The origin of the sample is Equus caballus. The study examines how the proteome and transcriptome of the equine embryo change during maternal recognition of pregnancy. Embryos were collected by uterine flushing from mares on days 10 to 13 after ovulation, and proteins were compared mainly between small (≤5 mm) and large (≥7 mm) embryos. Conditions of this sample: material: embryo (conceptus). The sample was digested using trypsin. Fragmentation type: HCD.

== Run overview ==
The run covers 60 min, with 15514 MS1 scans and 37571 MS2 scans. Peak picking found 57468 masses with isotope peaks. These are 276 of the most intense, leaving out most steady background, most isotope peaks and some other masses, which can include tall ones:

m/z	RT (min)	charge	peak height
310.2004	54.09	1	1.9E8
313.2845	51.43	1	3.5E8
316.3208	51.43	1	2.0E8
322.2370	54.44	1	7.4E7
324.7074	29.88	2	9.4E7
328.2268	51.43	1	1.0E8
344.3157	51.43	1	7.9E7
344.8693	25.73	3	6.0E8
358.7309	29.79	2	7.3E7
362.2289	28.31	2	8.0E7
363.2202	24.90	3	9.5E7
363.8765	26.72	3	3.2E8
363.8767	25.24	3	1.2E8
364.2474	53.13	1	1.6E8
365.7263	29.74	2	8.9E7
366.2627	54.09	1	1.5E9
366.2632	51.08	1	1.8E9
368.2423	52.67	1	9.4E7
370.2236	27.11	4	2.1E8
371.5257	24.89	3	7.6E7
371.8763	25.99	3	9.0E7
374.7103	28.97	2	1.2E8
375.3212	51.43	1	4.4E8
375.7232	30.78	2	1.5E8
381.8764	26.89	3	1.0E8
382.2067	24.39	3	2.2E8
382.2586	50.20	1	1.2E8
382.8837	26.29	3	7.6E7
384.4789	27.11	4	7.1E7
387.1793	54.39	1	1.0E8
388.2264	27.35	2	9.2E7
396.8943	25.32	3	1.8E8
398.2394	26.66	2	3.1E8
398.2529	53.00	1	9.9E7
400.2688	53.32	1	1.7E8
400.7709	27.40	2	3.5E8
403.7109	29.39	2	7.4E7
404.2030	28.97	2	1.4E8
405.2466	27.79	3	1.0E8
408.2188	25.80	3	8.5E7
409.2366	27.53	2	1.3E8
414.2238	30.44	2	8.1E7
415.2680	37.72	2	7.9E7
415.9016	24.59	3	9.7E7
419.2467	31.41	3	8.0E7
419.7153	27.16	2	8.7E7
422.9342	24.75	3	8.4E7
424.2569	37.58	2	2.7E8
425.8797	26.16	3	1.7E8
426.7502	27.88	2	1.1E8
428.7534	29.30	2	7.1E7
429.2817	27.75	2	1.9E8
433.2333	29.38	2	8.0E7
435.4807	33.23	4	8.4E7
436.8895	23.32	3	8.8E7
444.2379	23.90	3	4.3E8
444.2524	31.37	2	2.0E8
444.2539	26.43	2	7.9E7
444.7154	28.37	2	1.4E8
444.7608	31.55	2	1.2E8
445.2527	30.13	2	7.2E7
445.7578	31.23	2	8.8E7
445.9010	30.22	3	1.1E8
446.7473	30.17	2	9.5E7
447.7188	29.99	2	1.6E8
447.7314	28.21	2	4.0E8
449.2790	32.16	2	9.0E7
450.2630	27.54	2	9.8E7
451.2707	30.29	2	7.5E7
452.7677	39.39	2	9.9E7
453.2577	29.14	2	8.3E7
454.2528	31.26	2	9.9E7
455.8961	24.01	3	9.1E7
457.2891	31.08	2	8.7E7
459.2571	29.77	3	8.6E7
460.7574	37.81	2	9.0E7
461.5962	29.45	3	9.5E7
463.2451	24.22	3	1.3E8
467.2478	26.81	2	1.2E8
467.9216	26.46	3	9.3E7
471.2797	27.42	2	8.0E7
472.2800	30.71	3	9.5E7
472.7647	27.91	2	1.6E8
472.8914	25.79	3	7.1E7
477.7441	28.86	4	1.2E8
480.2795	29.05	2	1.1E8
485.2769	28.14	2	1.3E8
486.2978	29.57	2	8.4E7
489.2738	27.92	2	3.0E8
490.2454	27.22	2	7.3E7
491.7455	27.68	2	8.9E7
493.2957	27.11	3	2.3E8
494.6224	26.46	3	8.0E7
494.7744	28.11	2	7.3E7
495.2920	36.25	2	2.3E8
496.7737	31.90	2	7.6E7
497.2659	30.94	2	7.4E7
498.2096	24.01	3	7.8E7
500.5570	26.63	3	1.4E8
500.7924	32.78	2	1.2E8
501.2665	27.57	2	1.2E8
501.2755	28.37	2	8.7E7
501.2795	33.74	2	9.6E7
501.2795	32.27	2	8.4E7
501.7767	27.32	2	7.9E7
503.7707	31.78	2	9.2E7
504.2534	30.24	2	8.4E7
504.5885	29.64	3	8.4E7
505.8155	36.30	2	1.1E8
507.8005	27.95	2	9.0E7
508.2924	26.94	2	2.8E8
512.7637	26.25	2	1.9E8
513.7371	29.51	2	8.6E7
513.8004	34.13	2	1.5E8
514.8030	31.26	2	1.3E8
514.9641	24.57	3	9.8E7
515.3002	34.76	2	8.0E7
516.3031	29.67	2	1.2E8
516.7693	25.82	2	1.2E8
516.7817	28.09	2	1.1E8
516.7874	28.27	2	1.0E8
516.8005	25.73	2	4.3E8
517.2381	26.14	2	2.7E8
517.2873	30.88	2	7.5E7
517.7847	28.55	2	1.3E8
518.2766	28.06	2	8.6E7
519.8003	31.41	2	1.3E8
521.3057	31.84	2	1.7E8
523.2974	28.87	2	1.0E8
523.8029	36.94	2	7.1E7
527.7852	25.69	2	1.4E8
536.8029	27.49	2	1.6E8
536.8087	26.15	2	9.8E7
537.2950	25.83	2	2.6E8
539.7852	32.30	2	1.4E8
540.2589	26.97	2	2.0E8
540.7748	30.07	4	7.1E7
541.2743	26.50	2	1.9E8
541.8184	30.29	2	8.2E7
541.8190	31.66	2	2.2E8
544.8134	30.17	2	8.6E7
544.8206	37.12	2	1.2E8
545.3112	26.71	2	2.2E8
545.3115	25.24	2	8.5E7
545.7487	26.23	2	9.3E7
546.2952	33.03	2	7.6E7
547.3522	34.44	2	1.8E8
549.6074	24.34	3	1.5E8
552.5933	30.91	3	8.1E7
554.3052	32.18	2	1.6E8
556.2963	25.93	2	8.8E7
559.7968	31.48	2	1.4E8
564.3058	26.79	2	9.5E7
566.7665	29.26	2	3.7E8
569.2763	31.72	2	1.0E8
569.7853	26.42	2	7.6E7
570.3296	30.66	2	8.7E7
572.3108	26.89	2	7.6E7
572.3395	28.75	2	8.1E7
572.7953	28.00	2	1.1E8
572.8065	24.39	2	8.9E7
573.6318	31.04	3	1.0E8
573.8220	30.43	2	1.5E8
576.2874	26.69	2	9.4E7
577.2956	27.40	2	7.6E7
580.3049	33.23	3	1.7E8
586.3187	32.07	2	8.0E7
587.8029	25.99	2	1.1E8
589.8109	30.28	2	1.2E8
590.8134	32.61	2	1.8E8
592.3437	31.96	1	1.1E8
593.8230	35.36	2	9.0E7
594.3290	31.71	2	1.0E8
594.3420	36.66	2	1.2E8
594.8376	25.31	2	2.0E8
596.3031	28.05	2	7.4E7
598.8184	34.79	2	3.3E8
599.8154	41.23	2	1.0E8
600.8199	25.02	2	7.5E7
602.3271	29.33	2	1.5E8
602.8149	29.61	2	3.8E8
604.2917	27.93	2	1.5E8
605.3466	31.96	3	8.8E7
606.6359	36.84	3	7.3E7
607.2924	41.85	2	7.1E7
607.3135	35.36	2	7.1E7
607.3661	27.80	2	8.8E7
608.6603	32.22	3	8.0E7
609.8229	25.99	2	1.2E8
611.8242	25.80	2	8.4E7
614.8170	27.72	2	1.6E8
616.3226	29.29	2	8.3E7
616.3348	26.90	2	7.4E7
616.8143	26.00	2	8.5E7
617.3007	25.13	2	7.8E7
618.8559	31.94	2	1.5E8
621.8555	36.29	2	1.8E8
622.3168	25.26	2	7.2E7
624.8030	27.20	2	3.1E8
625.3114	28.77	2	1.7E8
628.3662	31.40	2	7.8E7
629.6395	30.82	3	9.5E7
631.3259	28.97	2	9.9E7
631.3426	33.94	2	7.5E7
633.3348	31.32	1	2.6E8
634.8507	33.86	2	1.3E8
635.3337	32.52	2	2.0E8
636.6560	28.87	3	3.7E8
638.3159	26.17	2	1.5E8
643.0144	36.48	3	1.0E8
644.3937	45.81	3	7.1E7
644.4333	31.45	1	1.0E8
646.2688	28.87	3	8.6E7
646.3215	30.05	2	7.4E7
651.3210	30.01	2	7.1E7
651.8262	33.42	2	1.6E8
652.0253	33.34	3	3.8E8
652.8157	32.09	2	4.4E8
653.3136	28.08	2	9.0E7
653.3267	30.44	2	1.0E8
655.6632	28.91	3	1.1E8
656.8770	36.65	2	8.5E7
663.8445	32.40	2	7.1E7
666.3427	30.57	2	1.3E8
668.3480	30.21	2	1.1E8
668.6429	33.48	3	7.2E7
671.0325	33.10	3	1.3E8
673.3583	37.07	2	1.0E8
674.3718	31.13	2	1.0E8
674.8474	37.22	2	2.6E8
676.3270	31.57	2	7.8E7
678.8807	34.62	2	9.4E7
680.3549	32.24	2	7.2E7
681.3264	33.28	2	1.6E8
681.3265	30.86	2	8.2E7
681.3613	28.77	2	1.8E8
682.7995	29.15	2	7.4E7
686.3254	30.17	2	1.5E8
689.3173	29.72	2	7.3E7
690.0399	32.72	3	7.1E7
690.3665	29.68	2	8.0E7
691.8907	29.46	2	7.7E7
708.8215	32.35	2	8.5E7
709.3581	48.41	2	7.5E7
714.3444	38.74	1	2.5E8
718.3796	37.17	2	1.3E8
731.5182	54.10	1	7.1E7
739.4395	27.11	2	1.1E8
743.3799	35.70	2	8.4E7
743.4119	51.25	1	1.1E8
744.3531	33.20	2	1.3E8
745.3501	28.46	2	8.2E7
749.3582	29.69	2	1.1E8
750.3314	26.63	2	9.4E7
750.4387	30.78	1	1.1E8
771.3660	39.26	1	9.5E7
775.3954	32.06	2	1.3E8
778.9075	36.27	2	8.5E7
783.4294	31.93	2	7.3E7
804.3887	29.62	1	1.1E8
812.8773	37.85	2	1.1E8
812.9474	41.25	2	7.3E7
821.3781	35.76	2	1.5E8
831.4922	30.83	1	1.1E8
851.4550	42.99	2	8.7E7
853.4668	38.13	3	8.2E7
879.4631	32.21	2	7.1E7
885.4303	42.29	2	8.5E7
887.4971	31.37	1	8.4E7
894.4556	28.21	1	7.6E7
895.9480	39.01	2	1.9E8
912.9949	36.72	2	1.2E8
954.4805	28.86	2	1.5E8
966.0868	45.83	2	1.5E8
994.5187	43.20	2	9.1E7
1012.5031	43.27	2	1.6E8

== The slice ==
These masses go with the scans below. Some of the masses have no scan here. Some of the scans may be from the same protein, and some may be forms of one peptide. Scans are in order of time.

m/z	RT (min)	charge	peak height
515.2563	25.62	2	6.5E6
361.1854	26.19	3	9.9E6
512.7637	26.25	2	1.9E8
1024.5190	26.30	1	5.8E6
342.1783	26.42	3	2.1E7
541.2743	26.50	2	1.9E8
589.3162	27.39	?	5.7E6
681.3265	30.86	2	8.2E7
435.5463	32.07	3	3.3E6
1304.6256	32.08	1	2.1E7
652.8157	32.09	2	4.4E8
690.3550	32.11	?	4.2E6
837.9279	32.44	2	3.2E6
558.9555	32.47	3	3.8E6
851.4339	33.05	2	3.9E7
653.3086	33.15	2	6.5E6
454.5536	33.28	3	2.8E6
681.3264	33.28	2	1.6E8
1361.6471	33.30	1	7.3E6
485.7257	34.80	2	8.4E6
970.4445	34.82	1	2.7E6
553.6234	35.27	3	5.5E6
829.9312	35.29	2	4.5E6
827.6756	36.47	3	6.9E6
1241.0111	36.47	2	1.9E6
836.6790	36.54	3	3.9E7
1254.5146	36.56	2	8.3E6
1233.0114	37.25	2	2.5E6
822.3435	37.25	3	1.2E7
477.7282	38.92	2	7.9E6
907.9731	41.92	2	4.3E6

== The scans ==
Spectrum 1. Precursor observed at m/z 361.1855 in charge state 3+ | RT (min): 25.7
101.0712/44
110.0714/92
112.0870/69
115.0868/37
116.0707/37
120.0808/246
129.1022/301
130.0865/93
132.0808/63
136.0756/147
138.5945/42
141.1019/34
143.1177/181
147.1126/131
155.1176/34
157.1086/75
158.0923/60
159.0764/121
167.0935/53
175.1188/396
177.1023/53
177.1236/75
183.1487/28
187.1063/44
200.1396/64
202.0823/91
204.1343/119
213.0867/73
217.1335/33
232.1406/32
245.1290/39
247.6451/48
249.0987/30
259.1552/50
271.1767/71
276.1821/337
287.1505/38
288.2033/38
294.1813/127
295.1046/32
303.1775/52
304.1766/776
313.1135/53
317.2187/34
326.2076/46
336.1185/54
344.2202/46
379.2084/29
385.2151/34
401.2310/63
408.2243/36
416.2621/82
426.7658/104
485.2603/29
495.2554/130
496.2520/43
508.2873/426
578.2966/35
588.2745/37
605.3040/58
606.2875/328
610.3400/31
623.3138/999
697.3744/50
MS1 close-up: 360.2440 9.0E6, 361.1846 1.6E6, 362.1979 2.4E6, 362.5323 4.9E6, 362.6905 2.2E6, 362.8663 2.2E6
Interpretation: RFPE(+57.02)SNFK
ID confidence: 0.85
Identified fragments:
112.0870: imm R-17
120.0808: imm F
129.1022: y1-18
130.0865: y1-17
147.1126: y1
276.1821: a2
287.1505: b2-17
294.1813: y2
304.1766: b2
401.2310: b3
408.2243: y3
495.2554: y4

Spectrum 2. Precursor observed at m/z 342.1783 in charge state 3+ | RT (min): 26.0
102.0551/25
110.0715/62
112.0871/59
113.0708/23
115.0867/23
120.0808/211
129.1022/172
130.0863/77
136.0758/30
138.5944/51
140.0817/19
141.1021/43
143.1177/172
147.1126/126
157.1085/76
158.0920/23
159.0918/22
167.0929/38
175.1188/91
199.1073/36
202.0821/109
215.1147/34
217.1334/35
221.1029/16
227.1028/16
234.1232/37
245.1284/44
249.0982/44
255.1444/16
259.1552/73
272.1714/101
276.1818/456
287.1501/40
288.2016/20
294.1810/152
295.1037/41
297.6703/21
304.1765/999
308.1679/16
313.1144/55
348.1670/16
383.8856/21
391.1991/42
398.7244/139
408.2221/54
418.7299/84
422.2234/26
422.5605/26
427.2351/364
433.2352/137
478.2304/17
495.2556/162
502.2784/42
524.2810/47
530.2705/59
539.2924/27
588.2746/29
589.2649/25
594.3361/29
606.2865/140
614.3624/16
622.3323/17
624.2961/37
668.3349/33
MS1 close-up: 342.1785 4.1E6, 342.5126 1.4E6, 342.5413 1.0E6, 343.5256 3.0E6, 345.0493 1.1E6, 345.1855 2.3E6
Against scan 1, this peptide measures about 57.02 Da lighter. Shared peaks include scan 1's b2, y1, y2, y3 and y4.
Interpretation: RFPESNFK
ID confidence: 0.99
Identified fragments:
102.0551: imm E
112.0871: imm R-17
120.0808: imm F
129.1022: y1-18
130.0863: y1-17
147.1126: y1
199.1073: int. PE-28
202.0821: int. SN
217.1334: int. FP-28
227.1028: int. PE
245.1284: int. FP
276.1818: a2
287.1501: b2-17
294.1810: y2
304.1765: b2
391.1991: y3-17
408.2221: y3
478.2304: y4-17
495.2556: y4
502.2784: a4
530.2705: b4
606.2865: y5-18
624.2961: y5

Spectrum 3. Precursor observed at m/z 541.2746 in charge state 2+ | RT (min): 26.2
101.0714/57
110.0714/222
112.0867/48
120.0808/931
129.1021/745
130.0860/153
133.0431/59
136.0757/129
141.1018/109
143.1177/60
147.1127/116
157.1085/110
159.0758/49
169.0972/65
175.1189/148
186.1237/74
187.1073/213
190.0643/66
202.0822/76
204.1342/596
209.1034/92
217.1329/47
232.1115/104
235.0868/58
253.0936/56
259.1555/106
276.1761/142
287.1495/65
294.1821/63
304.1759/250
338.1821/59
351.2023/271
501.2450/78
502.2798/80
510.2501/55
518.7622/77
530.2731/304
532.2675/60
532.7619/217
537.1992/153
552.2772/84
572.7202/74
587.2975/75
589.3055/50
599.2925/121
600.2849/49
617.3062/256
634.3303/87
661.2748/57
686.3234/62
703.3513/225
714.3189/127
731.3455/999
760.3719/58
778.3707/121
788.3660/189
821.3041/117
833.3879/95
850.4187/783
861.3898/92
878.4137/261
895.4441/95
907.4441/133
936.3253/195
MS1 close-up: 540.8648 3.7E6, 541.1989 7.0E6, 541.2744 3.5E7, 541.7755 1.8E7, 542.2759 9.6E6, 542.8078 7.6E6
Interpretation: no peptide assigned

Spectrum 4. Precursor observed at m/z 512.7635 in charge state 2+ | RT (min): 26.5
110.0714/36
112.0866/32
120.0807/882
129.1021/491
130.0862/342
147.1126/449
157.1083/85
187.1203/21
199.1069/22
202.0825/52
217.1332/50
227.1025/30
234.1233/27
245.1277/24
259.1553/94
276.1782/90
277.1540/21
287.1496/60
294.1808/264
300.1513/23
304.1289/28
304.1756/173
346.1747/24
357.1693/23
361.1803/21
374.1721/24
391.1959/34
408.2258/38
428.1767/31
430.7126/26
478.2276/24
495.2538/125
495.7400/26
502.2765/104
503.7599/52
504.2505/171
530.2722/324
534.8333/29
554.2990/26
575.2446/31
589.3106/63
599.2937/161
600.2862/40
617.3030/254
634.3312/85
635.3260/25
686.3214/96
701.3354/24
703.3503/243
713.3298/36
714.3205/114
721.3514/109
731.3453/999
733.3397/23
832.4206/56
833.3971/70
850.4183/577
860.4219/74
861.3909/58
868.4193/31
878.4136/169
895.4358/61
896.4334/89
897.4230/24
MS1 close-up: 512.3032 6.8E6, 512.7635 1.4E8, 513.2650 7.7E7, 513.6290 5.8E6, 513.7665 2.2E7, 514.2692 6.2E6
The same neutral mass as scan 2, in a different charge state and at about the same time. Recurring here: that scan's b2, b4, y1, y2, y3 and y4.
Interpretation: RFPESNFK
ID confidence: 0.99
Identified fragments:
112.0866: imm R-17
120.0807: imm F
129.1021: y1-18
130.0862: y1-17
147.1126: y1
199.1069: int. PE-28
202.0825: int. SN
217.1332: int. FP-28
227.1025: int. PE
245.1277: int. FP
276.1782: a2
277.1540: y2-17
287.1496: b2-17
294.1808: y2
300.1513: b5-18(2+)
304.1756: b2
357.1693: b6-18(2+)
361.1803: y6(2+)
374.1721: int. FPE
391.1959: y3-17
408.2258: y3
428.1767: int. PESN
478.2276: y4-17
495.2538: y4
502.2765: a4
503.7599: precursor-18(2+)
504.2505: precursor-17(2+)
530.2722: b4
575.2446: int. PESNF
589.3106: a5
599.2937: b5-18
617.3030: b5
703.3503: a6
713.3298: b6-18
714.3205: b6-17
721.3514: y6
731.3453: b6
850.4183: a7
861.3909: b7-17
868.4193: y7
878.4136: b7

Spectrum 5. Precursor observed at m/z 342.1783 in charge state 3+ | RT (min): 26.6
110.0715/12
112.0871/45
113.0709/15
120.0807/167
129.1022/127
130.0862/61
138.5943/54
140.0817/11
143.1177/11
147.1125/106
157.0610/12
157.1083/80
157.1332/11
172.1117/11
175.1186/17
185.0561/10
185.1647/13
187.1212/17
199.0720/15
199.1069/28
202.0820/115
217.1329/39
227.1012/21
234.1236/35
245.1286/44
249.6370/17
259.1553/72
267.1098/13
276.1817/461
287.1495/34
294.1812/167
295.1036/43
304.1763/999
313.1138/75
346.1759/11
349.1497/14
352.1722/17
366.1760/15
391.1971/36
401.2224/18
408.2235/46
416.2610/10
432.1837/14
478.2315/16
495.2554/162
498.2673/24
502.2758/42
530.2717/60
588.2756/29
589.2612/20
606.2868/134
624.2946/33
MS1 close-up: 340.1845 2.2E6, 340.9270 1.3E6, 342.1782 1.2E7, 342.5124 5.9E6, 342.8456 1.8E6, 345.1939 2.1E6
The same precursor as scan 2. The peaks in common include scan 2's b2, b4, y1, y2, y3, y4 and y5.
Interpretation: RFPESNFK
ID confidence: 0.99
Identified fragments:
112.0871: imm R-17
120.0807: imm F
129.1022: y1-18
130.0862: y1-17
147.1125: y1
199.1069: int. PE-28
202.0820: int. SN
217.1329: int. FP-28
227.1012: int. PE
245.1286: int. FP
276.1817: a2
287.1495: b2-17
294.1812: y2
304.1763: b2
349.1497: int. SNF
352.1722: y6-18(2+)
366.1760: b6(2+)
391.1971: y3-17
408.2235: y3
478.2315: y4-17
495.2554: y4
502.2758: a4
530.2717: b4
606.2868: y5-18
624.2946: y5

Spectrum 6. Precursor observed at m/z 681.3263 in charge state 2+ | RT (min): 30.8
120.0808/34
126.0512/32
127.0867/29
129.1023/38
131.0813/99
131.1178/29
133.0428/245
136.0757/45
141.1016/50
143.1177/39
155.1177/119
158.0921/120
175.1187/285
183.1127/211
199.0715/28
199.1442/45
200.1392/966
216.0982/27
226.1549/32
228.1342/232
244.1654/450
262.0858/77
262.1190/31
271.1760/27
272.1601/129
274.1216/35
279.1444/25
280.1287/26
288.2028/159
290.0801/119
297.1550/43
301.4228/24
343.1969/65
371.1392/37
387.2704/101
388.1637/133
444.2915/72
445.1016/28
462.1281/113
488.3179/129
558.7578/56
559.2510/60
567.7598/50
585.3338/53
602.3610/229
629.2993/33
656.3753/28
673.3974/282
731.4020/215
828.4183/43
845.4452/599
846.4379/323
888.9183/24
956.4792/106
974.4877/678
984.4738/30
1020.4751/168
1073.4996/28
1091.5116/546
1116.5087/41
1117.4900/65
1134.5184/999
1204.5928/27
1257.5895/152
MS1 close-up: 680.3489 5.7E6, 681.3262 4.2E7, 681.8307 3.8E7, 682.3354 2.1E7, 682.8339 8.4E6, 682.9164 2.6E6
Interpretation: NLC(+57.02)ED(+57.02)ANTVLR
ID confidence: 0.75
Identified fragments:
133.0428: imm C(cam)
158.0921: y1-17
175.1187: y1
200.1392: a2
216.0982: int. NT
228.1342: b2
262.0858: int. C(+57.02)E-28
271.1760: y2-17
274.1216: int. LC(+57.02)
288.2028: y2
290.0801: int. C(+57.02)E
371.1392: b3-17
387.2704: y3
388.1637: b3
462.1281: int. C(+57.02)ED(+57.02)
488.3179: y4
558.7578: y9-18(2+)
559.2510: y9-17(2+)
567.7598: y9(2+)
585.3338: y5-17
602.3610: y5
656.3753: y6-17
673.3974: y6
828.4183: y7-17
845.4452: y7
956.4792: y8-18
974.4877: y8
1116.5087: y9-18
1117.4900: y9-17
1134.5184: y9

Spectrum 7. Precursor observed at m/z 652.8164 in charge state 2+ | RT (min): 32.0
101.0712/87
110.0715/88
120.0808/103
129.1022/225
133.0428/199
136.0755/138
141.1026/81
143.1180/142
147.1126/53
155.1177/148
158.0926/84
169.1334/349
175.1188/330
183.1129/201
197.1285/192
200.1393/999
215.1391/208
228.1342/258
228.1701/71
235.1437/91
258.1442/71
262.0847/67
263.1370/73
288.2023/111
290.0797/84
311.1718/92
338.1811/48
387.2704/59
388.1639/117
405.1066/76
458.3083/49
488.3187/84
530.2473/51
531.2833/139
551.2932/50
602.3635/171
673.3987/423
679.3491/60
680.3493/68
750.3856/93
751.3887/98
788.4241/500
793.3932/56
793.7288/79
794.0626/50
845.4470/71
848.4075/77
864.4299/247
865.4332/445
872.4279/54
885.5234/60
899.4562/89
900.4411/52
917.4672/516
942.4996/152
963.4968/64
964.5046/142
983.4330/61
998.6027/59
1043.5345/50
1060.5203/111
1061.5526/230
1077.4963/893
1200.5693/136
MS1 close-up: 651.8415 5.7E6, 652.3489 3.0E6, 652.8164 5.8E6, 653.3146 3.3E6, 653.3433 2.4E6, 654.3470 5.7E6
Interpretation: NLC(+57.02)EDANTVLR
ID confidence: 0.99
Identified fragments:
133.0428: imm C(cam)
158.0926: y1-17
175.1188: y1
200.1393: a2
228.1342: b2
262.0847: int. C(+57.02)E-28
288.2023: y2
290.0797: int. C(+57.02)E
387.2704: y3
388.1639: b3
405.1066: int. C(+57.02)ED
488.3187: y4
530.2473: y9-18(2+)
602.3635: y5
673.3987: y6
788.4241: y7
899.4562: y8-18
900.4411: y8-17
917.4672: y8
1077.4963: y9
Likely co-fragmented peptide: ELPVNAQNYVR, 2+, precursor 651.84. Ions: y4 551.2932, y5 679.3491, y6 750.3856, y7 864.4299, y8 963.4968

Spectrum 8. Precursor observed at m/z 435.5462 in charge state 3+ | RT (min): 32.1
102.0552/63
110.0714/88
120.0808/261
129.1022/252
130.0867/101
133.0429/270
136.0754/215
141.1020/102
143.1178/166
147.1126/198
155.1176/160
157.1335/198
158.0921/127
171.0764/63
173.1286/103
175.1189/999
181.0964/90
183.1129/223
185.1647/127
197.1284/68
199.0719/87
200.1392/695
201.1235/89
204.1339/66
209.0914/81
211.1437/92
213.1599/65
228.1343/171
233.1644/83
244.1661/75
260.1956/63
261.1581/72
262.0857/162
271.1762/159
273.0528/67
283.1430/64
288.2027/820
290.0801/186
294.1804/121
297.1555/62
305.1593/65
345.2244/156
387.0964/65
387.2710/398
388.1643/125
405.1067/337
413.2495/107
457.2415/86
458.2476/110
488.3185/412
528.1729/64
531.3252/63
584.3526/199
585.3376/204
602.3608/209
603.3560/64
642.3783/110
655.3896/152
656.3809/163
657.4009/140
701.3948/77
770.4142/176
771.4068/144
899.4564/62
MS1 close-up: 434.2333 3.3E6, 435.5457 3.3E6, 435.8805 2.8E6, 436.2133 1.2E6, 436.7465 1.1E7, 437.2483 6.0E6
The same neutral mass as scan 7, at another charge and at about the same time. The peaks in common include scan 7's b2, b3, y1, y2, y3, y4 and y5.
Interpretation: NLC(+57.02)EDANTVLR
ID confidence: 0.99
Identified fragments:
102.0552: imm E
133.0429: imm C(cam)
158.0921: y1-17
173.1286: int. TV-28
175.1189: y1
183.1129: int. TV-18
185.1647: int. VL-28
200.1392: a2
201.1235: int. TV
213.1599: int. VL
228.1343: b2
262.0857: int. C(+57.02)E-28
271.1762: y2-17
288.2027: y2
290.0801: int. C(+57.02)E
387.0964: int. C(+57.02)ED-18
387.2710: y3
388.1643: b3
405.1067: int. C(+57.02)ED
488.3185: y4
584.3526: y5-18
585.3376: y5-17
602.3608: y5
655.3896: y6-18
770.4142: y7-18
899.4564: y8-18

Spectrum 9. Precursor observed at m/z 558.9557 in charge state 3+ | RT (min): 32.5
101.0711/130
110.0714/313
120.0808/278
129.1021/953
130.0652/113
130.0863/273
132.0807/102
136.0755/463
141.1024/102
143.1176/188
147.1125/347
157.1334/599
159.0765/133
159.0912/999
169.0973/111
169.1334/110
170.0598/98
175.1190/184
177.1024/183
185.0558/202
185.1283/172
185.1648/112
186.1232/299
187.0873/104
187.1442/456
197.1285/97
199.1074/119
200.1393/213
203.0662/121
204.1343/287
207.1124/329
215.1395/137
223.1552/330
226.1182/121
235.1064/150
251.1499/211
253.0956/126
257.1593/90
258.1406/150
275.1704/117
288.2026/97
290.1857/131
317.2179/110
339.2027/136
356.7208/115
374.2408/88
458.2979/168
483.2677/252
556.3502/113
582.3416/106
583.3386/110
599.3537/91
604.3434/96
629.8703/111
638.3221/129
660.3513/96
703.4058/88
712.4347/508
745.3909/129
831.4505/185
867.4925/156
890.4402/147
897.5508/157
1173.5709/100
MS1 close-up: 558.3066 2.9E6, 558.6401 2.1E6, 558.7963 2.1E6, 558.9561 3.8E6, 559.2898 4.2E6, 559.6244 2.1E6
Interpretation: DDWM(+15.99)TLGKPQIVQK
ID confidence: 0.99
Identified fragments:
101.0711: imm Q
129.1021: y1-18
130.0863: y1-17
147.1125: y1
159.0912: imm W
203.0662: a2
257.1593: y2-18
258.1406: y2-17
275.1704: y2
339.2027: int. PQI
356.7208: y6(2+)
374.2408: y3
556.3502: y10(2+)
629.8703: y11(2+)
712.4347: y6
897.5508: y8

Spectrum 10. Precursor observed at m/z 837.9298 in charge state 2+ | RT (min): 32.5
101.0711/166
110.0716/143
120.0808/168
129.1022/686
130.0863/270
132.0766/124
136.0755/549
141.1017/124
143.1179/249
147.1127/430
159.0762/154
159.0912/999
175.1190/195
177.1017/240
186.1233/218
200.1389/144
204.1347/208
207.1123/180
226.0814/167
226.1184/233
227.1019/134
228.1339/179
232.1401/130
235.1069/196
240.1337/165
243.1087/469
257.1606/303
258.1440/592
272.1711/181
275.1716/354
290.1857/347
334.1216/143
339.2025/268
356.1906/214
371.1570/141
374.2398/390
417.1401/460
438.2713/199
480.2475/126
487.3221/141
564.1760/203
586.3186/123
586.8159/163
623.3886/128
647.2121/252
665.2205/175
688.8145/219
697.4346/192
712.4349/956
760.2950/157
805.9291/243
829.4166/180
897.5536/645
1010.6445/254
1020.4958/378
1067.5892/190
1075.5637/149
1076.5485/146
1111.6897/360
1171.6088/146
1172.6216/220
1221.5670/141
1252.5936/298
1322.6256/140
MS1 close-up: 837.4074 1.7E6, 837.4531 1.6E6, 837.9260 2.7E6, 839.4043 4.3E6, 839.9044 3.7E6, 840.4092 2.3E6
Same neutral mass as scan 9, in a different charge state and at about the same time. Shared peaks include that scan's y1, y2, y3, y6 and y8.
Interpretation: DDWM(+15.99)TLGKPQIVQK
ID confidence: 0.99
Identified fragments:
101.0711: imm Q
129.1022: y1-18
130.0863: y1-17
147.1127: y1
159.0912: imm W
186.1233: int. GK
200.1389: int. VQ-28
226.1184: int. PQ
228.1339: int. VQ
257.1606: y2-18
258.1440: y2-17
275.1716: y2
334.1216: int. WM(+15.99)
339.2025: int. PQI
374.2398: y3
417.1401: b3
438.2713: int. PQIV
487.3221: y4
564.1760: b4
647.2121: b5-18
665.2205: b5
712.4349: y6
760.2950: b6-18
805.9291: precursor-64(2+)
829.4166: precursor-17(2+)
897.5536: y8
1010.6445: y9
1111.6897: y10

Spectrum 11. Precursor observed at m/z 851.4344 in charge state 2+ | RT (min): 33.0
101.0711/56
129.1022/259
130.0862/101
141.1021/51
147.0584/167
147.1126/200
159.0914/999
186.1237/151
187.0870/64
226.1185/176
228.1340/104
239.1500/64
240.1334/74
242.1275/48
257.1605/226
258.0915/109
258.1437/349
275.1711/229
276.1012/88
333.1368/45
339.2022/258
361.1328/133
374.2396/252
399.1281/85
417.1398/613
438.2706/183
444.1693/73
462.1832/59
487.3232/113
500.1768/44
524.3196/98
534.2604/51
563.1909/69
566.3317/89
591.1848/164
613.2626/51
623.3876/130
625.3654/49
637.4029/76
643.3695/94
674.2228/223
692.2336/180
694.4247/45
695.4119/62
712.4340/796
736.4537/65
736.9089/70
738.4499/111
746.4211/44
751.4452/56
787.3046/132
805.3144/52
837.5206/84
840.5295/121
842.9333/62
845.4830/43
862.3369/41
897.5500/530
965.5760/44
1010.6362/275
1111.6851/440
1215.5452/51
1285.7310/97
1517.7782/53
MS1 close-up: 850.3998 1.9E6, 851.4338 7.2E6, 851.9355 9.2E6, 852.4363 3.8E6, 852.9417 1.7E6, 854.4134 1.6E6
Interpretation: none found

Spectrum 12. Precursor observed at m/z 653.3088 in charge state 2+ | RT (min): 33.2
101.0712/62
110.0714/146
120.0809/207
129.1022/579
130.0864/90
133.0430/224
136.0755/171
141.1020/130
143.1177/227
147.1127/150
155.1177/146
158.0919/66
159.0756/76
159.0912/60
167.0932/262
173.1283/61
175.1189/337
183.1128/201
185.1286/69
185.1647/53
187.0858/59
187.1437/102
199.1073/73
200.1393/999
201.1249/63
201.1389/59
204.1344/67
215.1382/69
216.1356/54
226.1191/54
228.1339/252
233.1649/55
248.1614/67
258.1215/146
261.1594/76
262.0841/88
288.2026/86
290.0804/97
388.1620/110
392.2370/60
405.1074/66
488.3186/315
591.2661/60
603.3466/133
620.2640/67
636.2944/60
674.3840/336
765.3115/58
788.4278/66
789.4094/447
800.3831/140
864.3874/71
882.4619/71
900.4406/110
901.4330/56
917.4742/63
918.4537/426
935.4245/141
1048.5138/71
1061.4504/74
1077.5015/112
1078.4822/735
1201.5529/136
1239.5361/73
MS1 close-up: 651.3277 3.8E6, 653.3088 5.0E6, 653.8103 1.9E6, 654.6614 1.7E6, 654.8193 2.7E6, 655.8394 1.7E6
Relative to scan 7, this peptide measures about 0.98 Da heavier. Shared peaks include scan 7's b2, b3, y1, y2 and y4. Moved by the same mass: that scan's y5 to 603.3466, y6 to 674.3840, y7 to 789.4094, y8 to 918.4537, y9 to 1078.4822.
Interpretation: NLC(+57.02)EDAN(+0.98)TVLR
ID confidence: 0.99
Identified fragments:
133.0430: imm C(cam)
158.0919: y1-17
173.1283: int. TV-28
175.1189: y1
183.1128: int. TV-18
200.1393: a2
201.1249: int. TV
228.1339: b2
262.0841: int. C(+57.02)E-28
288.2026: y2
290.0804: int. C(+57.02)E
388.1620: b3
405.1074: int. C(+57.02)ED
488.3186: y4
603.3466: y5
674.3840: y6
789.4094: y7
900.4406: y8-18
901.4330: y8-17
918.4537: y8
1061.4504: y9-17
1078.4822: y9

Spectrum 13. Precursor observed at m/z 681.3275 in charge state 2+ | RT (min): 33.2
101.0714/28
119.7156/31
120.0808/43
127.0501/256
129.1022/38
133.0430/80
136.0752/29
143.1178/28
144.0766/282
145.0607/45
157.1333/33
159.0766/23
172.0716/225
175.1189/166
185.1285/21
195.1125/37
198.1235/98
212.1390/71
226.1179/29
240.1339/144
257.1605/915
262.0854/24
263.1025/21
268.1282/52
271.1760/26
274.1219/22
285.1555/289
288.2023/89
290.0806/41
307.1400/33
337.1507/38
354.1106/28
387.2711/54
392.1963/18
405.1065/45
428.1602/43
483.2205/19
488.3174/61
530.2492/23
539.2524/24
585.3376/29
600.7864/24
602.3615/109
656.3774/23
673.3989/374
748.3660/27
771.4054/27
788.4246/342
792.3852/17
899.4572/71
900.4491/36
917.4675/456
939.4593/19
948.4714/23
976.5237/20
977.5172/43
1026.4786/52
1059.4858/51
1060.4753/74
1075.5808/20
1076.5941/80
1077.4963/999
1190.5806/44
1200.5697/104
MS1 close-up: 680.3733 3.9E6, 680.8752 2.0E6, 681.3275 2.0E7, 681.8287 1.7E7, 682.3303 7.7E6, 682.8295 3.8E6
Compared with scan 7, the neutral mass is about 57.02 Da heavier. Shared peaks include scan 7's y2, y3, y4, y5, y6, y7, y8 and y9. Shifted by that mass: that scan's b2 to 285.1555.
Interpretation: (+57.02)-NLC(+57.02)EDANTVLR
ID confidence: 0.80
Identified fragments:
133.0430: imm C(cam)
144.0766: a1
172.0716: b1
175.1189: y1
257.1605: a2
262.0854: int. C(+57.02)E-28
268.1282: b2-17
271.1760: y2-17
274.1219: int. LC(+57.02)
285.1555: b2
288.2023: y2
290.0806: int. C(+57.02)E
387.2711: y3
405.1065: int. C(+57.02)ED
428.1602: b3-17
488.3174: y4
530.2492: y9-18(2+)
539.2524: y9(2+)
585.3376: y5-17
602.3615: y5
656.3774: y6-17
673.3989: y6
771.4054: y7-17
788.4246: y7
899.4572: y8-18
900.4491: y8-17
917.4675: y8
1059.4858: y9-18
1060.4753: y9-17
1077.4963: y9
1190.5806: y10

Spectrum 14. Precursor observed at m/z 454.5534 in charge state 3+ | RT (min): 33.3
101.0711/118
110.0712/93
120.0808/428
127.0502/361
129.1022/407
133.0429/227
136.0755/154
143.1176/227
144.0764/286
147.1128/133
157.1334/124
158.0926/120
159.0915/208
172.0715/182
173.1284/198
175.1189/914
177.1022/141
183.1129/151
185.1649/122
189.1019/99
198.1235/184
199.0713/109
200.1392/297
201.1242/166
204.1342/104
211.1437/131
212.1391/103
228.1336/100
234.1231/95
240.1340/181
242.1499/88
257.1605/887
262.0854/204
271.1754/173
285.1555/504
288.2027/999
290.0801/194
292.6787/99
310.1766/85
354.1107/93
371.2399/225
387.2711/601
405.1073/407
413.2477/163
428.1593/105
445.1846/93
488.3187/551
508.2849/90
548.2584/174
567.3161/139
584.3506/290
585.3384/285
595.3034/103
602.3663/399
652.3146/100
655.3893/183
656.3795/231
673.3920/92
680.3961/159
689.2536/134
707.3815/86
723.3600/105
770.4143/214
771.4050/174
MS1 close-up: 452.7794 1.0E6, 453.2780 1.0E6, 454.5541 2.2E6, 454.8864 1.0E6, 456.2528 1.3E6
Relative to scan 7, the neutral mass is about 57.02 Da heavier. Shared peaks include that scan's y1, y2, y3, y4, y5 and y6. Moved by the same mass: scan 7's b2 to 285.1555, b3 to 445.1846.
Interpretation: (+57.02)-NLC(+57.02)EDANTVLR
ID confidence: 0.90
Identified fragments:
133.0429: imm C(cam)
144.0764: a1
158.0926: y1-17
172.0715: b1
173.1284: int. TV-28
175.1189: y1
183.1129: int. TV-18
201.1242: int. TV
257.1605: a2
262.0854: int. C(+57.02)E-28
271.1754: y2-17
285.1555: b2
288.2027: y2
290.0801: int. C(+57.02)E
292.6787: y5-18(2+)
387.2711: y3
405.1073: int. C(+57.02)ED
428.1593: b3-17
445.1846: b3
488.3187: y4
584.3506: y5-18
585.3384: y5-17
602.3663: y5
655.3893: y6-18
673.3920: y6
689.2536: b5
770.4143: y7-18
771.4050: y7-17

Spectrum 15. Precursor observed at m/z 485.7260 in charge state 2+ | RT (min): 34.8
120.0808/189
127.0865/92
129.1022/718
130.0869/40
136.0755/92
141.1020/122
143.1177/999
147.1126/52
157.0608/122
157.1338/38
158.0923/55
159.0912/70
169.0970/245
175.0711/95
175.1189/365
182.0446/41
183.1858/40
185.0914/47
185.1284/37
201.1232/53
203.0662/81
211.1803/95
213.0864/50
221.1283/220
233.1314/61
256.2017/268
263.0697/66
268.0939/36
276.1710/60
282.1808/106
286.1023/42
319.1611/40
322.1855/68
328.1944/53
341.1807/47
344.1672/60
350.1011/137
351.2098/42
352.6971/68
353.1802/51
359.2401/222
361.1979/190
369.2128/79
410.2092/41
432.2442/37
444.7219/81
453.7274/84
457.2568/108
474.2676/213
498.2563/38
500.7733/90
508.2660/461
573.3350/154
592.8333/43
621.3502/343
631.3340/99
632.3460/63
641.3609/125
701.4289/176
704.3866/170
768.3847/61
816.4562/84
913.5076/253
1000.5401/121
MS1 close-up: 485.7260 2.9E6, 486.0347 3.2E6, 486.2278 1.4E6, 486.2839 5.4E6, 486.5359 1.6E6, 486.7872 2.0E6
Interpretation: SDM(+15.99)IFWR
ID confidence: 0.99
Identified fragments:
120.0808: imm F
158.0923: y1-17
159.0912: imm W
175.0711: a2
175.1189: y1
203.0662: b2
286.1023: b3-64
344.1672: y2-17
350.1011: b3
361.1979: y2
453.7274: precursor-64(2+)
508.2660: y3
621.3502: y4
704.3866: y5-64
768.3847: y5

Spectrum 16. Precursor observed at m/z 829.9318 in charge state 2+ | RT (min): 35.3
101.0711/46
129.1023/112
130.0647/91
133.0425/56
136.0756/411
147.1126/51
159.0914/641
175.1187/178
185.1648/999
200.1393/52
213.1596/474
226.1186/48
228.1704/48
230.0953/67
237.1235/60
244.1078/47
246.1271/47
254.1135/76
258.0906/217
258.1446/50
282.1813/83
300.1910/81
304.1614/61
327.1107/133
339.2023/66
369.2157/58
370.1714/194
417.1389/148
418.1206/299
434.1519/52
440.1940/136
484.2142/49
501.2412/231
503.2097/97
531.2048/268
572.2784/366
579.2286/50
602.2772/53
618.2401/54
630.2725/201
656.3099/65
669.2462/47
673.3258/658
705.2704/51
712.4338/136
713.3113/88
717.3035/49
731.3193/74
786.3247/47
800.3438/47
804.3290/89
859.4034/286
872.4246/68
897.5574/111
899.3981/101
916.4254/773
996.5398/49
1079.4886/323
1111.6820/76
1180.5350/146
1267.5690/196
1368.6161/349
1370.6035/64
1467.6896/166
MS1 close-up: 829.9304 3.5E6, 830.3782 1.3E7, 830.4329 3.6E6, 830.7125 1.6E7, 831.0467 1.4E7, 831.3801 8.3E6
Against scan 10, the neutral mass is about 16.00 Da lighter. Shared peaks include that scan's b3, y1, y6, y8 and y10.
Interpretation: DDWMTLGKPQIVQK
ID confidence: 0.90
Identified fragments:
101.0711: imm Q
129.1023: y1-18
147.1126: y1
159.0914: imm W
258.1446: y2-17
417.1389: b3
712.4338: y6
897.5574: y8
1111.6820: y10

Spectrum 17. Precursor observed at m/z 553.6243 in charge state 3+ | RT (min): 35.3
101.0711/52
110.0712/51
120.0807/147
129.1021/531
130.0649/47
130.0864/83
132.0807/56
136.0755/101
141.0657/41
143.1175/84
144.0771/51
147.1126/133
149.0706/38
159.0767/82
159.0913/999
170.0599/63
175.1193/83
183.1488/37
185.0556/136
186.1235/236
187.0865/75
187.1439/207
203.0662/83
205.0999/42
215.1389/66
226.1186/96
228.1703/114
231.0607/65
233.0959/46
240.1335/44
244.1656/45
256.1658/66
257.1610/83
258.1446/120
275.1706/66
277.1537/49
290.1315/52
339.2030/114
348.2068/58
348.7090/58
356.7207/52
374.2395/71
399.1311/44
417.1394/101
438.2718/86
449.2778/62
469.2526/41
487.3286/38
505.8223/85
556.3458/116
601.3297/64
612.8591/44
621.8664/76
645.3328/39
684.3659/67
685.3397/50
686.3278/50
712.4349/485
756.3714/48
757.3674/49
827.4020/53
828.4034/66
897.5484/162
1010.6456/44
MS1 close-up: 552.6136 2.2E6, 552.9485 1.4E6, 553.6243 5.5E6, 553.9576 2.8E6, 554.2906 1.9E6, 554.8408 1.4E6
The same neutral mass as scan 16, in a different charge state and at about the same time. Recurring here: scan 16's b3, y1, y6 and y8.
Interpretation: DDWMTLGKPQIVQK
ID confidence: 0.99
Identified fragments:
101.0711: imm Q
129.1021: y1-18
130.0864: y1-17
147.1126: y1
159.0913: imm W
186.1235: int. GK
187.1439: int. TL-28
203.0662: a2
205.0999: int. MT-28
215.1389: int. TL
226.1186: int. PQ
231.0607: b2
233.0959: int. MT
244.1656: y4(2+)
257.1610: y2-18
258.1446: y2-17
275.1706: y2
339.2030: int. PQI
348.2068: y6-17(2+)
356.7207: y6(2+)
374.2395: y3
399.1311: b3-18
417.1394: b3
438.2718: int. PQIV
449.2778: y8(2+)
487.3286: y4
505.8223: y9(2+)
556.3458: y10(2+)
612.8591: y11-18(2+)
621.8664: y11(2+)
712.4349: y6
897.5484: y8
1010.6456: y9

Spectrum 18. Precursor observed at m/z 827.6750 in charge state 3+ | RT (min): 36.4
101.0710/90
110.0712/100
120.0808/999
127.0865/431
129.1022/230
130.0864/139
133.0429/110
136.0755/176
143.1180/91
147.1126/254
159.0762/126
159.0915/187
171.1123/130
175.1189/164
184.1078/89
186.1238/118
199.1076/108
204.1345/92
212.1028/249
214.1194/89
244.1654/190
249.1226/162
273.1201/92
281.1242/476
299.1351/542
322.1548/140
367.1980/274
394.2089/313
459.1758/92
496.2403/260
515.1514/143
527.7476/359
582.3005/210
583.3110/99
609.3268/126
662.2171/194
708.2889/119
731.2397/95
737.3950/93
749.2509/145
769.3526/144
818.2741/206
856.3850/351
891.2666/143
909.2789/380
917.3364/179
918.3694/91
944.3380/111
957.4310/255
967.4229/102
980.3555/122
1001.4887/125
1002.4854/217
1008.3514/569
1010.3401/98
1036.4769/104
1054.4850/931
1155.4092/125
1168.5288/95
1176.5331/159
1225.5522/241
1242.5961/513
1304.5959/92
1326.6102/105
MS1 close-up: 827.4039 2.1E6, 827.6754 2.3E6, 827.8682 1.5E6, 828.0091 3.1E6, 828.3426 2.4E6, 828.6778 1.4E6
Interpretation: M(+15.99)DHDFSC(+57.02)VFTGNPTSC(+57.02)IEGYK
ID confidence: 0.98
Identified fragments:
110.0712: imm H
120.0808: imm F
129.1022: y1-18
130.0864: y1-17
133.0429: imm C(cam)
136.0755: imm Y
147.1126: y1
159.0762: int. TG
171.1123: int. PT-28
184.1078: int. NP-28
199.1076: int. PT
212.1028: int. NP
249.1226: int. FT
273.1201: int. TGN
367.1980: y3
496.2403: y4
515.1514: b4
527.7476: y9(2+)
609.3268: y5
662.2171: b5
731.2397: b6-18
749.2509: b6
769.3526: y6
856.3850: y7
891.2666: b7-18
909.2789: b7
957.4310: y8
980.3555: a8
1008.3514: b8
1036.4769: y9-18
1054.4850: y9
1155.4092: b9
1168.5288: y10
1225.5522: y11
1326.6102: y12

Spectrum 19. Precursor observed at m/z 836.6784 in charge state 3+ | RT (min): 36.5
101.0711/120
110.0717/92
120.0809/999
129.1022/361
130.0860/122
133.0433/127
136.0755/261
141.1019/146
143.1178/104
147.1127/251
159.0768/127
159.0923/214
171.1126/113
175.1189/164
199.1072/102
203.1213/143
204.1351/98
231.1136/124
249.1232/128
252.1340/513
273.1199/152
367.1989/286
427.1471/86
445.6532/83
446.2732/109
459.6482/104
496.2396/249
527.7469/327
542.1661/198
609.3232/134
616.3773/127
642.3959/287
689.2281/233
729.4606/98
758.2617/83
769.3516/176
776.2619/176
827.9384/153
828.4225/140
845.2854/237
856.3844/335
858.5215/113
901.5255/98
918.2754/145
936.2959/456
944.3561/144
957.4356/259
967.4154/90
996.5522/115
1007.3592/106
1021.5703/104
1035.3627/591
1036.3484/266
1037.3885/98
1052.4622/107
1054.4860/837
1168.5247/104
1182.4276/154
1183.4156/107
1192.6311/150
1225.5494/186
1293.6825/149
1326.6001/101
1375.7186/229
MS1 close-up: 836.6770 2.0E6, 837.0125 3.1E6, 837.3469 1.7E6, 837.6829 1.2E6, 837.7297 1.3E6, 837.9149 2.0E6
Relative to scan 18, this peptide measures about 27.01 Da heavier. The peaks in common include that scan's y6, y7, y8, y9, y9(2+), y10, y11 and y12. Moved by the same mass: that scan's b4 to 542.1661, b5 to 689.2281, b6 to 776.2619, b7 to 936.2959, b8 to 1035.3627.
Interpretation: (+43.01)-MDHDFSC(+57.02)VFTGNPTSC(+57.02)IEGYK
ID confidence: 0.85
Identified fragments:
110.0717: imm H
120.0809: imm F
129.1022: y1-18
130.0860: y1-17
133.0433: imm C(cam)
136.0755: imm Y
147.1127: y1
159.0768: int. TG
171.1126: int. PT-28
199.1072: int. PT
231.1136: int. FT-18
249.1232: int. FT
273.1199: int. TGN
367.1989: y3
459.6482: b7-18(2+)
496.2396: y4
527.7469: y9(2+)
542.1661: b4
609.3232: y5
689.2281: b5
758.2617: b6-18
769.3516: y6
776.2619: b6
856.3844: y7
936.2959: b7
957.4356: y8
1035.3627: b8
1054.4860: y9
1168.5247: y10
1182.4276: b9
1225.5494: y11
1326.6001: y12

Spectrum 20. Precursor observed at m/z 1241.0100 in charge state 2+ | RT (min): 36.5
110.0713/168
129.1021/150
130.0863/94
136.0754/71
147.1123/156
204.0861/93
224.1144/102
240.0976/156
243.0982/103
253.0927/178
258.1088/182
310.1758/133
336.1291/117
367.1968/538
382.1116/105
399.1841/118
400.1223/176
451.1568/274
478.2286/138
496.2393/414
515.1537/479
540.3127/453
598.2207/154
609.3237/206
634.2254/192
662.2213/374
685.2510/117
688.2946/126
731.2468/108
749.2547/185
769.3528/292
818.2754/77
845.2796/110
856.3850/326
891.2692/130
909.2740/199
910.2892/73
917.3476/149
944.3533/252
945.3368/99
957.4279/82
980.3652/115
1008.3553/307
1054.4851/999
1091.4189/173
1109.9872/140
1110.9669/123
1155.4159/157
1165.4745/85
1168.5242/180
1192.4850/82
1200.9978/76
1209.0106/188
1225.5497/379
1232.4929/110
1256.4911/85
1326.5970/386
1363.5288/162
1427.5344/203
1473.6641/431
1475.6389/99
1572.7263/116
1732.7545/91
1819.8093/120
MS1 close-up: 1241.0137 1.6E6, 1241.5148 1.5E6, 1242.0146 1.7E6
The same neutral mass as scan 18, at another charge and at about the same time. Recurring here: that scan's y5, y6, y7, y8, y9, y10, y11 and y12.
Interpretation: M(+15.99)DHDFSC(+57.02)VFTGNPTSC(+57.02)IEGYK
ID confidence: 0.98
Identified fragments:
110.0713: imm H
129.1021: y1-18
130.0863: y1-17
136.0754: imm Y
147.1123: y1
253.0927: int. DH
310.1758: y2
336.1291: b3-64
367.1968: y3
451.1568: b4-64
478.2286: y4-18
496.2393: y4
515.1537: b4
598.2207: b5-64
609.3237: y5
634.2254: a5
662.2213: b5
688.2946: int. PTSC(+57.02)IE
731.2468: b6-18
749.2547: b6
769.3528: y6
856.3850: y7
891.2692: b7-18
944.3533: b8-64
957.4279: y8
1008.3553: b8
1054.4851: y9
1091.4189: b9-64
1109.9872: y19(2+)
1155.4159: b9
1168.5242: y10
1209.0106: precursor-64(2+)
1225.5497: y11
1232.4929: precursor-17(2+)
1326.5970: y12
1363.5288: b12-64
1427.5344: b12
1473.6641: y13
1572.7263: y14
1732.7545: y15
1819.8093: y16

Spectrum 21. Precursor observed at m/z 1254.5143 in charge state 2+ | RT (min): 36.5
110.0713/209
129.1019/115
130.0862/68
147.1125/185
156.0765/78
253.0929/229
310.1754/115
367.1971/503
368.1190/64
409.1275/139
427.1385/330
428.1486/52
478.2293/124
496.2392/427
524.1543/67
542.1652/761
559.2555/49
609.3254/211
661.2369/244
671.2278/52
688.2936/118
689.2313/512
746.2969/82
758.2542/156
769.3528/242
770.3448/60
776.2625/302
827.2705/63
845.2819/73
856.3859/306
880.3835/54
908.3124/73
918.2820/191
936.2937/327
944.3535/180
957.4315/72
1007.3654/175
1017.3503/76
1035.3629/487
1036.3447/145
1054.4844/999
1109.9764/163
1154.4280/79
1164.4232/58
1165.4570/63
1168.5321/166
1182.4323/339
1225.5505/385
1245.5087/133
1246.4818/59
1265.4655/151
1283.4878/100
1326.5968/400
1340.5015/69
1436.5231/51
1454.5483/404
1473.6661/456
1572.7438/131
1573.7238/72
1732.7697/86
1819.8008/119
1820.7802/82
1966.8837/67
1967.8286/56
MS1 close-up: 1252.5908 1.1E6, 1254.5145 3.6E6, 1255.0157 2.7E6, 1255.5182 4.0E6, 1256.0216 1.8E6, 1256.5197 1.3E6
Same neutral mass as scan 19, in a different charge state and at about the same time. Shared peaks include that scan's y5, y6, y7, y8, y9, y10, y11 and y12.
Interpretation: (+43.01)-MDHDFSC(+57.02)VFTGNPTSC(+57.02)IEGYK
ID confidence: 0.90
Identified fragments:
110.0713: imm H
129.1019: y1-18
130.0862: y1-17
147.1125: y1
253.0929: int. DH
310.1754: y2
367.1971: y3
368.1190: int. DHD
409.1275: b3-18
427.1385: b3
478.2293: y4-18
496.2392: y4
524.1543: b4-18
542.1652: b4
559.2555: int. PTSC(+57.02)I
609.3254: y5
661.2369: a5
671.2278: b5-18
688.2936: int. PTSC(+57.02)IE
689.2313: b5
758.2542: b6-18
769.3528: y6
776.2625: b6
856.3859: y7
918.2820: b7-18
936.2937: b7
957.4315: y8
1007.3654: a8
1017.3503: b8-18
1035.3629: b8
1054.4844: y9
1109.9764: y19(2+)
1164.4232: b9-18
1168.5321: y10
1182.4323: b9
1225.5505: y11
1245.5087: precursor-18(2+)
1265.4655: b10-18
1283.4878: b10
1326.5968: y12
1340.5015: b11
1436.5231: b12-18
1454.5483: b12
1473.6661: y13
1572.7438: y14
1732.7697: y15
1819.8008: y16

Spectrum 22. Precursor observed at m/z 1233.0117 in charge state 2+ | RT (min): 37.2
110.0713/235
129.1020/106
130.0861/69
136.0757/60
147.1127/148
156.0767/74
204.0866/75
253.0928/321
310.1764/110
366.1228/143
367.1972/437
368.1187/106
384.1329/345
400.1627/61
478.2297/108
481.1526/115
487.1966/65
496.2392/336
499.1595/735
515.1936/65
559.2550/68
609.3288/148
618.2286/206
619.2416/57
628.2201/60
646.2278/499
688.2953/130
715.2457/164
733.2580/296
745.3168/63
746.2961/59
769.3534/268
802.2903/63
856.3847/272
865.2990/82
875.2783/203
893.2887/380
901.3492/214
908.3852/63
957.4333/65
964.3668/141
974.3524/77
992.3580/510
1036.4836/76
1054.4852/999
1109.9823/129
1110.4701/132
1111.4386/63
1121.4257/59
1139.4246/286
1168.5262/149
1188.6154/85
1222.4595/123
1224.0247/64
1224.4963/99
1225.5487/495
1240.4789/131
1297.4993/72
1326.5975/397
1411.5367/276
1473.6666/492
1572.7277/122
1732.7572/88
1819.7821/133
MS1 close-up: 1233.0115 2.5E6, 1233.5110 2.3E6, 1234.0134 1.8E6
Compared with scan 18, this peptide measures about 15.99 Da lighter. The peaks in common include that scan's y5, y6, y7, y8, y9, y10, y11 and y12. Shifted by that mass: that scan's b4 to 499.1595, b5 to 646.2278, b6 to 733.2580, b7 to 893.2887, b8 to 992.3580.
Interpretation: MDHDFSC(+57.02)VFTGNPTSC(+57.02)IEGYK
ID confidence: 0.99
Identified fragments:
110.0713: imm H
129.1020: y1-18
130.0861: y1-17
136.0757: imm Y
147.1127: y1
253.0928: int. DH
310.1764: y2
366.1228: b3-18
367.1972: y3
368.1187: int. DHD
384.1329: b3
400.1627: int. HDF
478.2297: y4-18
481.1526: b4-18
496.2392: y4
499.1595: b4
559.2550: int. PTSC(+57.02)I
609.3288: y5
618.2286: a5
628.2201: b5-18
646.2278: b5
688.2953: int. PTSC(+57.02)IE
715.2457: b6-18
733.2580: b6
769.3534: y6
856.3847: y7
865.2990: a7
875.2783: b7-18
893.2887: b7
957.4333: y8
964.3668: a8
974.3524: b8-18
992.3580: b8
1036.4836: y9-18
1054.4852: y9
1109.9823: y19(2+)
1111.4386: a9
1121.4257: b9-18
1139.4246: b9
1168.5262: y10
1222.4595: b10-18
1224.4963: precursor-17(2+)
1225.5487: y11
1240.4789: b10
1297.4993: b11
1326.5975: y12
1411.5367: b12
1473.6666: y13
1572.7277: y14
1732.7572: y15
1819.7821: y16

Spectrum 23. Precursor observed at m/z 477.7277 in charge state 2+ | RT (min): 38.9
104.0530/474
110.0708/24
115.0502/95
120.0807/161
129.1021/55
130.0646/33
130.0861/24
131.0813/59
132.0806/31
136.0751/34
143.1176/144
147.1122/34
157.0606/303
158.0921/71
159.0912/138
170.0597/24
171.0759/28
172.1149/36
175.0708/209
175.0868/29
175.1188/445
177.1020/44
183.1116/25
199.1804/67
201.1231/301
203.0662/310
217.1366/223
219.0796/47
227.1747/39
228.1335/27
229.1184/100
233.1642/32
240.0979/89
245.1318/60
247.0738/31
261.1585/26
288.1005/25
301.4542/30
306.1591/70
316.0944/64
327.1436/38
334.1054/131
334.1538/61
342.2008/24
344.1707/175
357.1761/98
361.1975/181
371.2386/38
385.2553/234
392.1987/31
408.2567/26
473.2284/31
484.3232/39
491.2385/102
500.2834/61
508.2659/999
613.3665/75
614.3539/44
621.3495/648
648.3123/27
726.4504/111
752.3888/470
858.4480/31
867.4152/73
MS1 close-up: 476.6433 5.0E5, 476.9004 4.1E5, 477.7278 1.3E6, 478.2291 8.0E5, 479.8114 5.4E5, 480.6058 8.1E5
Compared with scan 15, the neutral mass is about 16.00 Da lighter. The peaks in common include scan 15's b2, y1, y2, y3 and y4. Moved by the same mass: scan 15's b3 to 334.1054, y5 to 752.3888.
Interpretation: SDMIFWR
ID confidence: 0.99
Identified fragments:
104.0530: imm M
120.0807: imm F
158.0921: y1-17
159.0912: imm W
175.0708: a2
175.1188: y1
203.0662: b2
217.1366: int. MI-28
219.0796: int. DM-28
233.1642: int. IF-28
245.1318: int. MI
247.0738: int. DM
261.1585: int. IF
306.1591: int. FW-28
316.0944: b3-18
334.1054: b3
334.1538: int. FW
344.1707: y2-17
361.1975: y2
392.1987: int. MIF
491.2385: y3-17
508.2659: y3
621.3495: y4
752.3888: y5
867.4152: y6

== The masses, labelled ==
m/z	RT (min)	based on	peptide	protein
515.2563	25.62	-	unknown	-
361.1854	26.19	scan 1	RFPE(+57.02)SNFK	Uncharacterized protein (A0A9L0RG39)
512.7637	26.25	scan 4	RFPESNFK	Uncharacterized protein (A0A9L0RG39)
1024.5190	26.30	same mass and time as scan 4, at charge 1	RFPESNFK	Uncharacterized protein (A0A9L0RG39)
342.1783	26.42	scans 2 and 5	RFPESNFK	Uncharacterized protein (A0A9L0RG39)
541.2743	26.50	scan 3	unknown	-
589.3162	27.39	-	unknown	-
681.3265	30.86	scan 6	NLC(+57.02)ED(+57.02)ANTVLR (uncertain)	Uncharacterized protein (A0A9L0RG39), if the peptide is right
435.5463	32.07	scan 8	NLC(+57.02)EDANTVLR	Uncharacterized protein (A0A9L0RG39)
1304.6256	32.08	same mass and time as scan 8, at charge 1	NLC(+57.02)EDANTVLR	Uncharacterized protein (A0A9L0RG39)
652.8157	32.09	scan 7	NLC(+57.02)EDANTVLR	Uncharacterized protein (A0A9L0RG39)
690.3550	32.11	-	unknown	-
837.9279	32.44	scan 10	DDWM(+15.99)TLGKPQIVQK	Uncharacterized protein (A0A9L0RG39)
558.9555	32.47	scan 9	DDWM(+15.99)TLGKPQIVQK	Uncharacterized protein (A0A9L0RG39)
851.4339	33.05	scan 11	unknown	-
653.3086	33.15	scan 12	NLC(+57.02)EDAN(+0.98)TVLR	Uncharacterized protein (A0A9L0RG39)
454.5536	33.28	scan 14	(+57.02)-NLC(+57.02)EDANTVLR	Uncharacterized protein (A0A9L0RG39)
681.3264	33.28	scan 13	(+57.02)-NLC(+57.02)EDANTVLR (uncertain)	Uncharacterized protein (A0A9L0RG39), if the peptide is right
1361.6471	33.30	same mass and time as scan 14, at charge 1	(+57.02)-NLC(+57.02)EDANTVLR	Uncharacterized protein (A0A9L0RG39)
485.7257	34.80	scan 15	SDM(+15.99)IFWR	Uncharacterized protein (A0A9L0RG39)
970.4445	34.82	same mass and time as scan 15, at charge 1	SDM(+15.99)IFWR	Uncharacterized protein (A0A9L0RG39)
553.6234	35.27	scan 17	DDWMTLGKPQIVQK	Uncharacterized protein (A0A9L0RG39)
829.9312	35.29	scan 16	DDWMTLGKPQIVQK	Uncharacterized protein (A0A9L0RG39)
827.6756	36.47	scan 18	M(+15.99)DHDFSC(+57.02)VFTGNPTSC(+57.02)IEGYK	Uncharacterized protein (A0A9L0RG39)
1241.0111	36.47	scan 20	M(+15.99)DHDFSC(+57.02)VFTGNPTSC(+57.02)IEGYK	Uncharacterized protein (A0A9L0RG39)
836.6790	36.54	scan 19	(+43.01)-MDHDFSC(+57.02)VFTGNPTSC(+57.02)IEGYK	Uncharacterized protein (A0A9L0RG39)
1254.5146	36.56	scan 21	(+43.01)-MDHDFSC(+57.02)VFTGNPTSC(+57.02)IEGYK	Uncharacterized protein (A0A9L0RG39)
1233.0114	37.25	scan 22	MDHDFSC(+57.02)VFTGNPTSC(+57.02)IEGYK	Uncharacterized protein (A0A9L0RG39)
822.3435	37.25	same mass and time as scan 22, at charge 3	MDHDFSC(+57.02)VFTGNPTSC(+57.02)IEGYK	Uncharacterized protein (A0A9L0RG39)
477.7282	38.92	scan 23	SDMIFWR	Uncharacterized protein (A0A9L0RG39)
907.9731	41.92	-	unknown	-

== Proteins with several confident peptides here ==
- Scans 1, 2, 4, 5, 7, 8, 9, 10, 12, 14, 15, 16, 17, 18, 19, 20, 21, 22 and 23: 5 peptides of Uncharacterized protein (LOC102148236, A0A9L0RG39). These scans cover residues 38-51, 91-118, 129-139 and 146-153 of its 394 residues. Scans 6 and 13 may belong here too.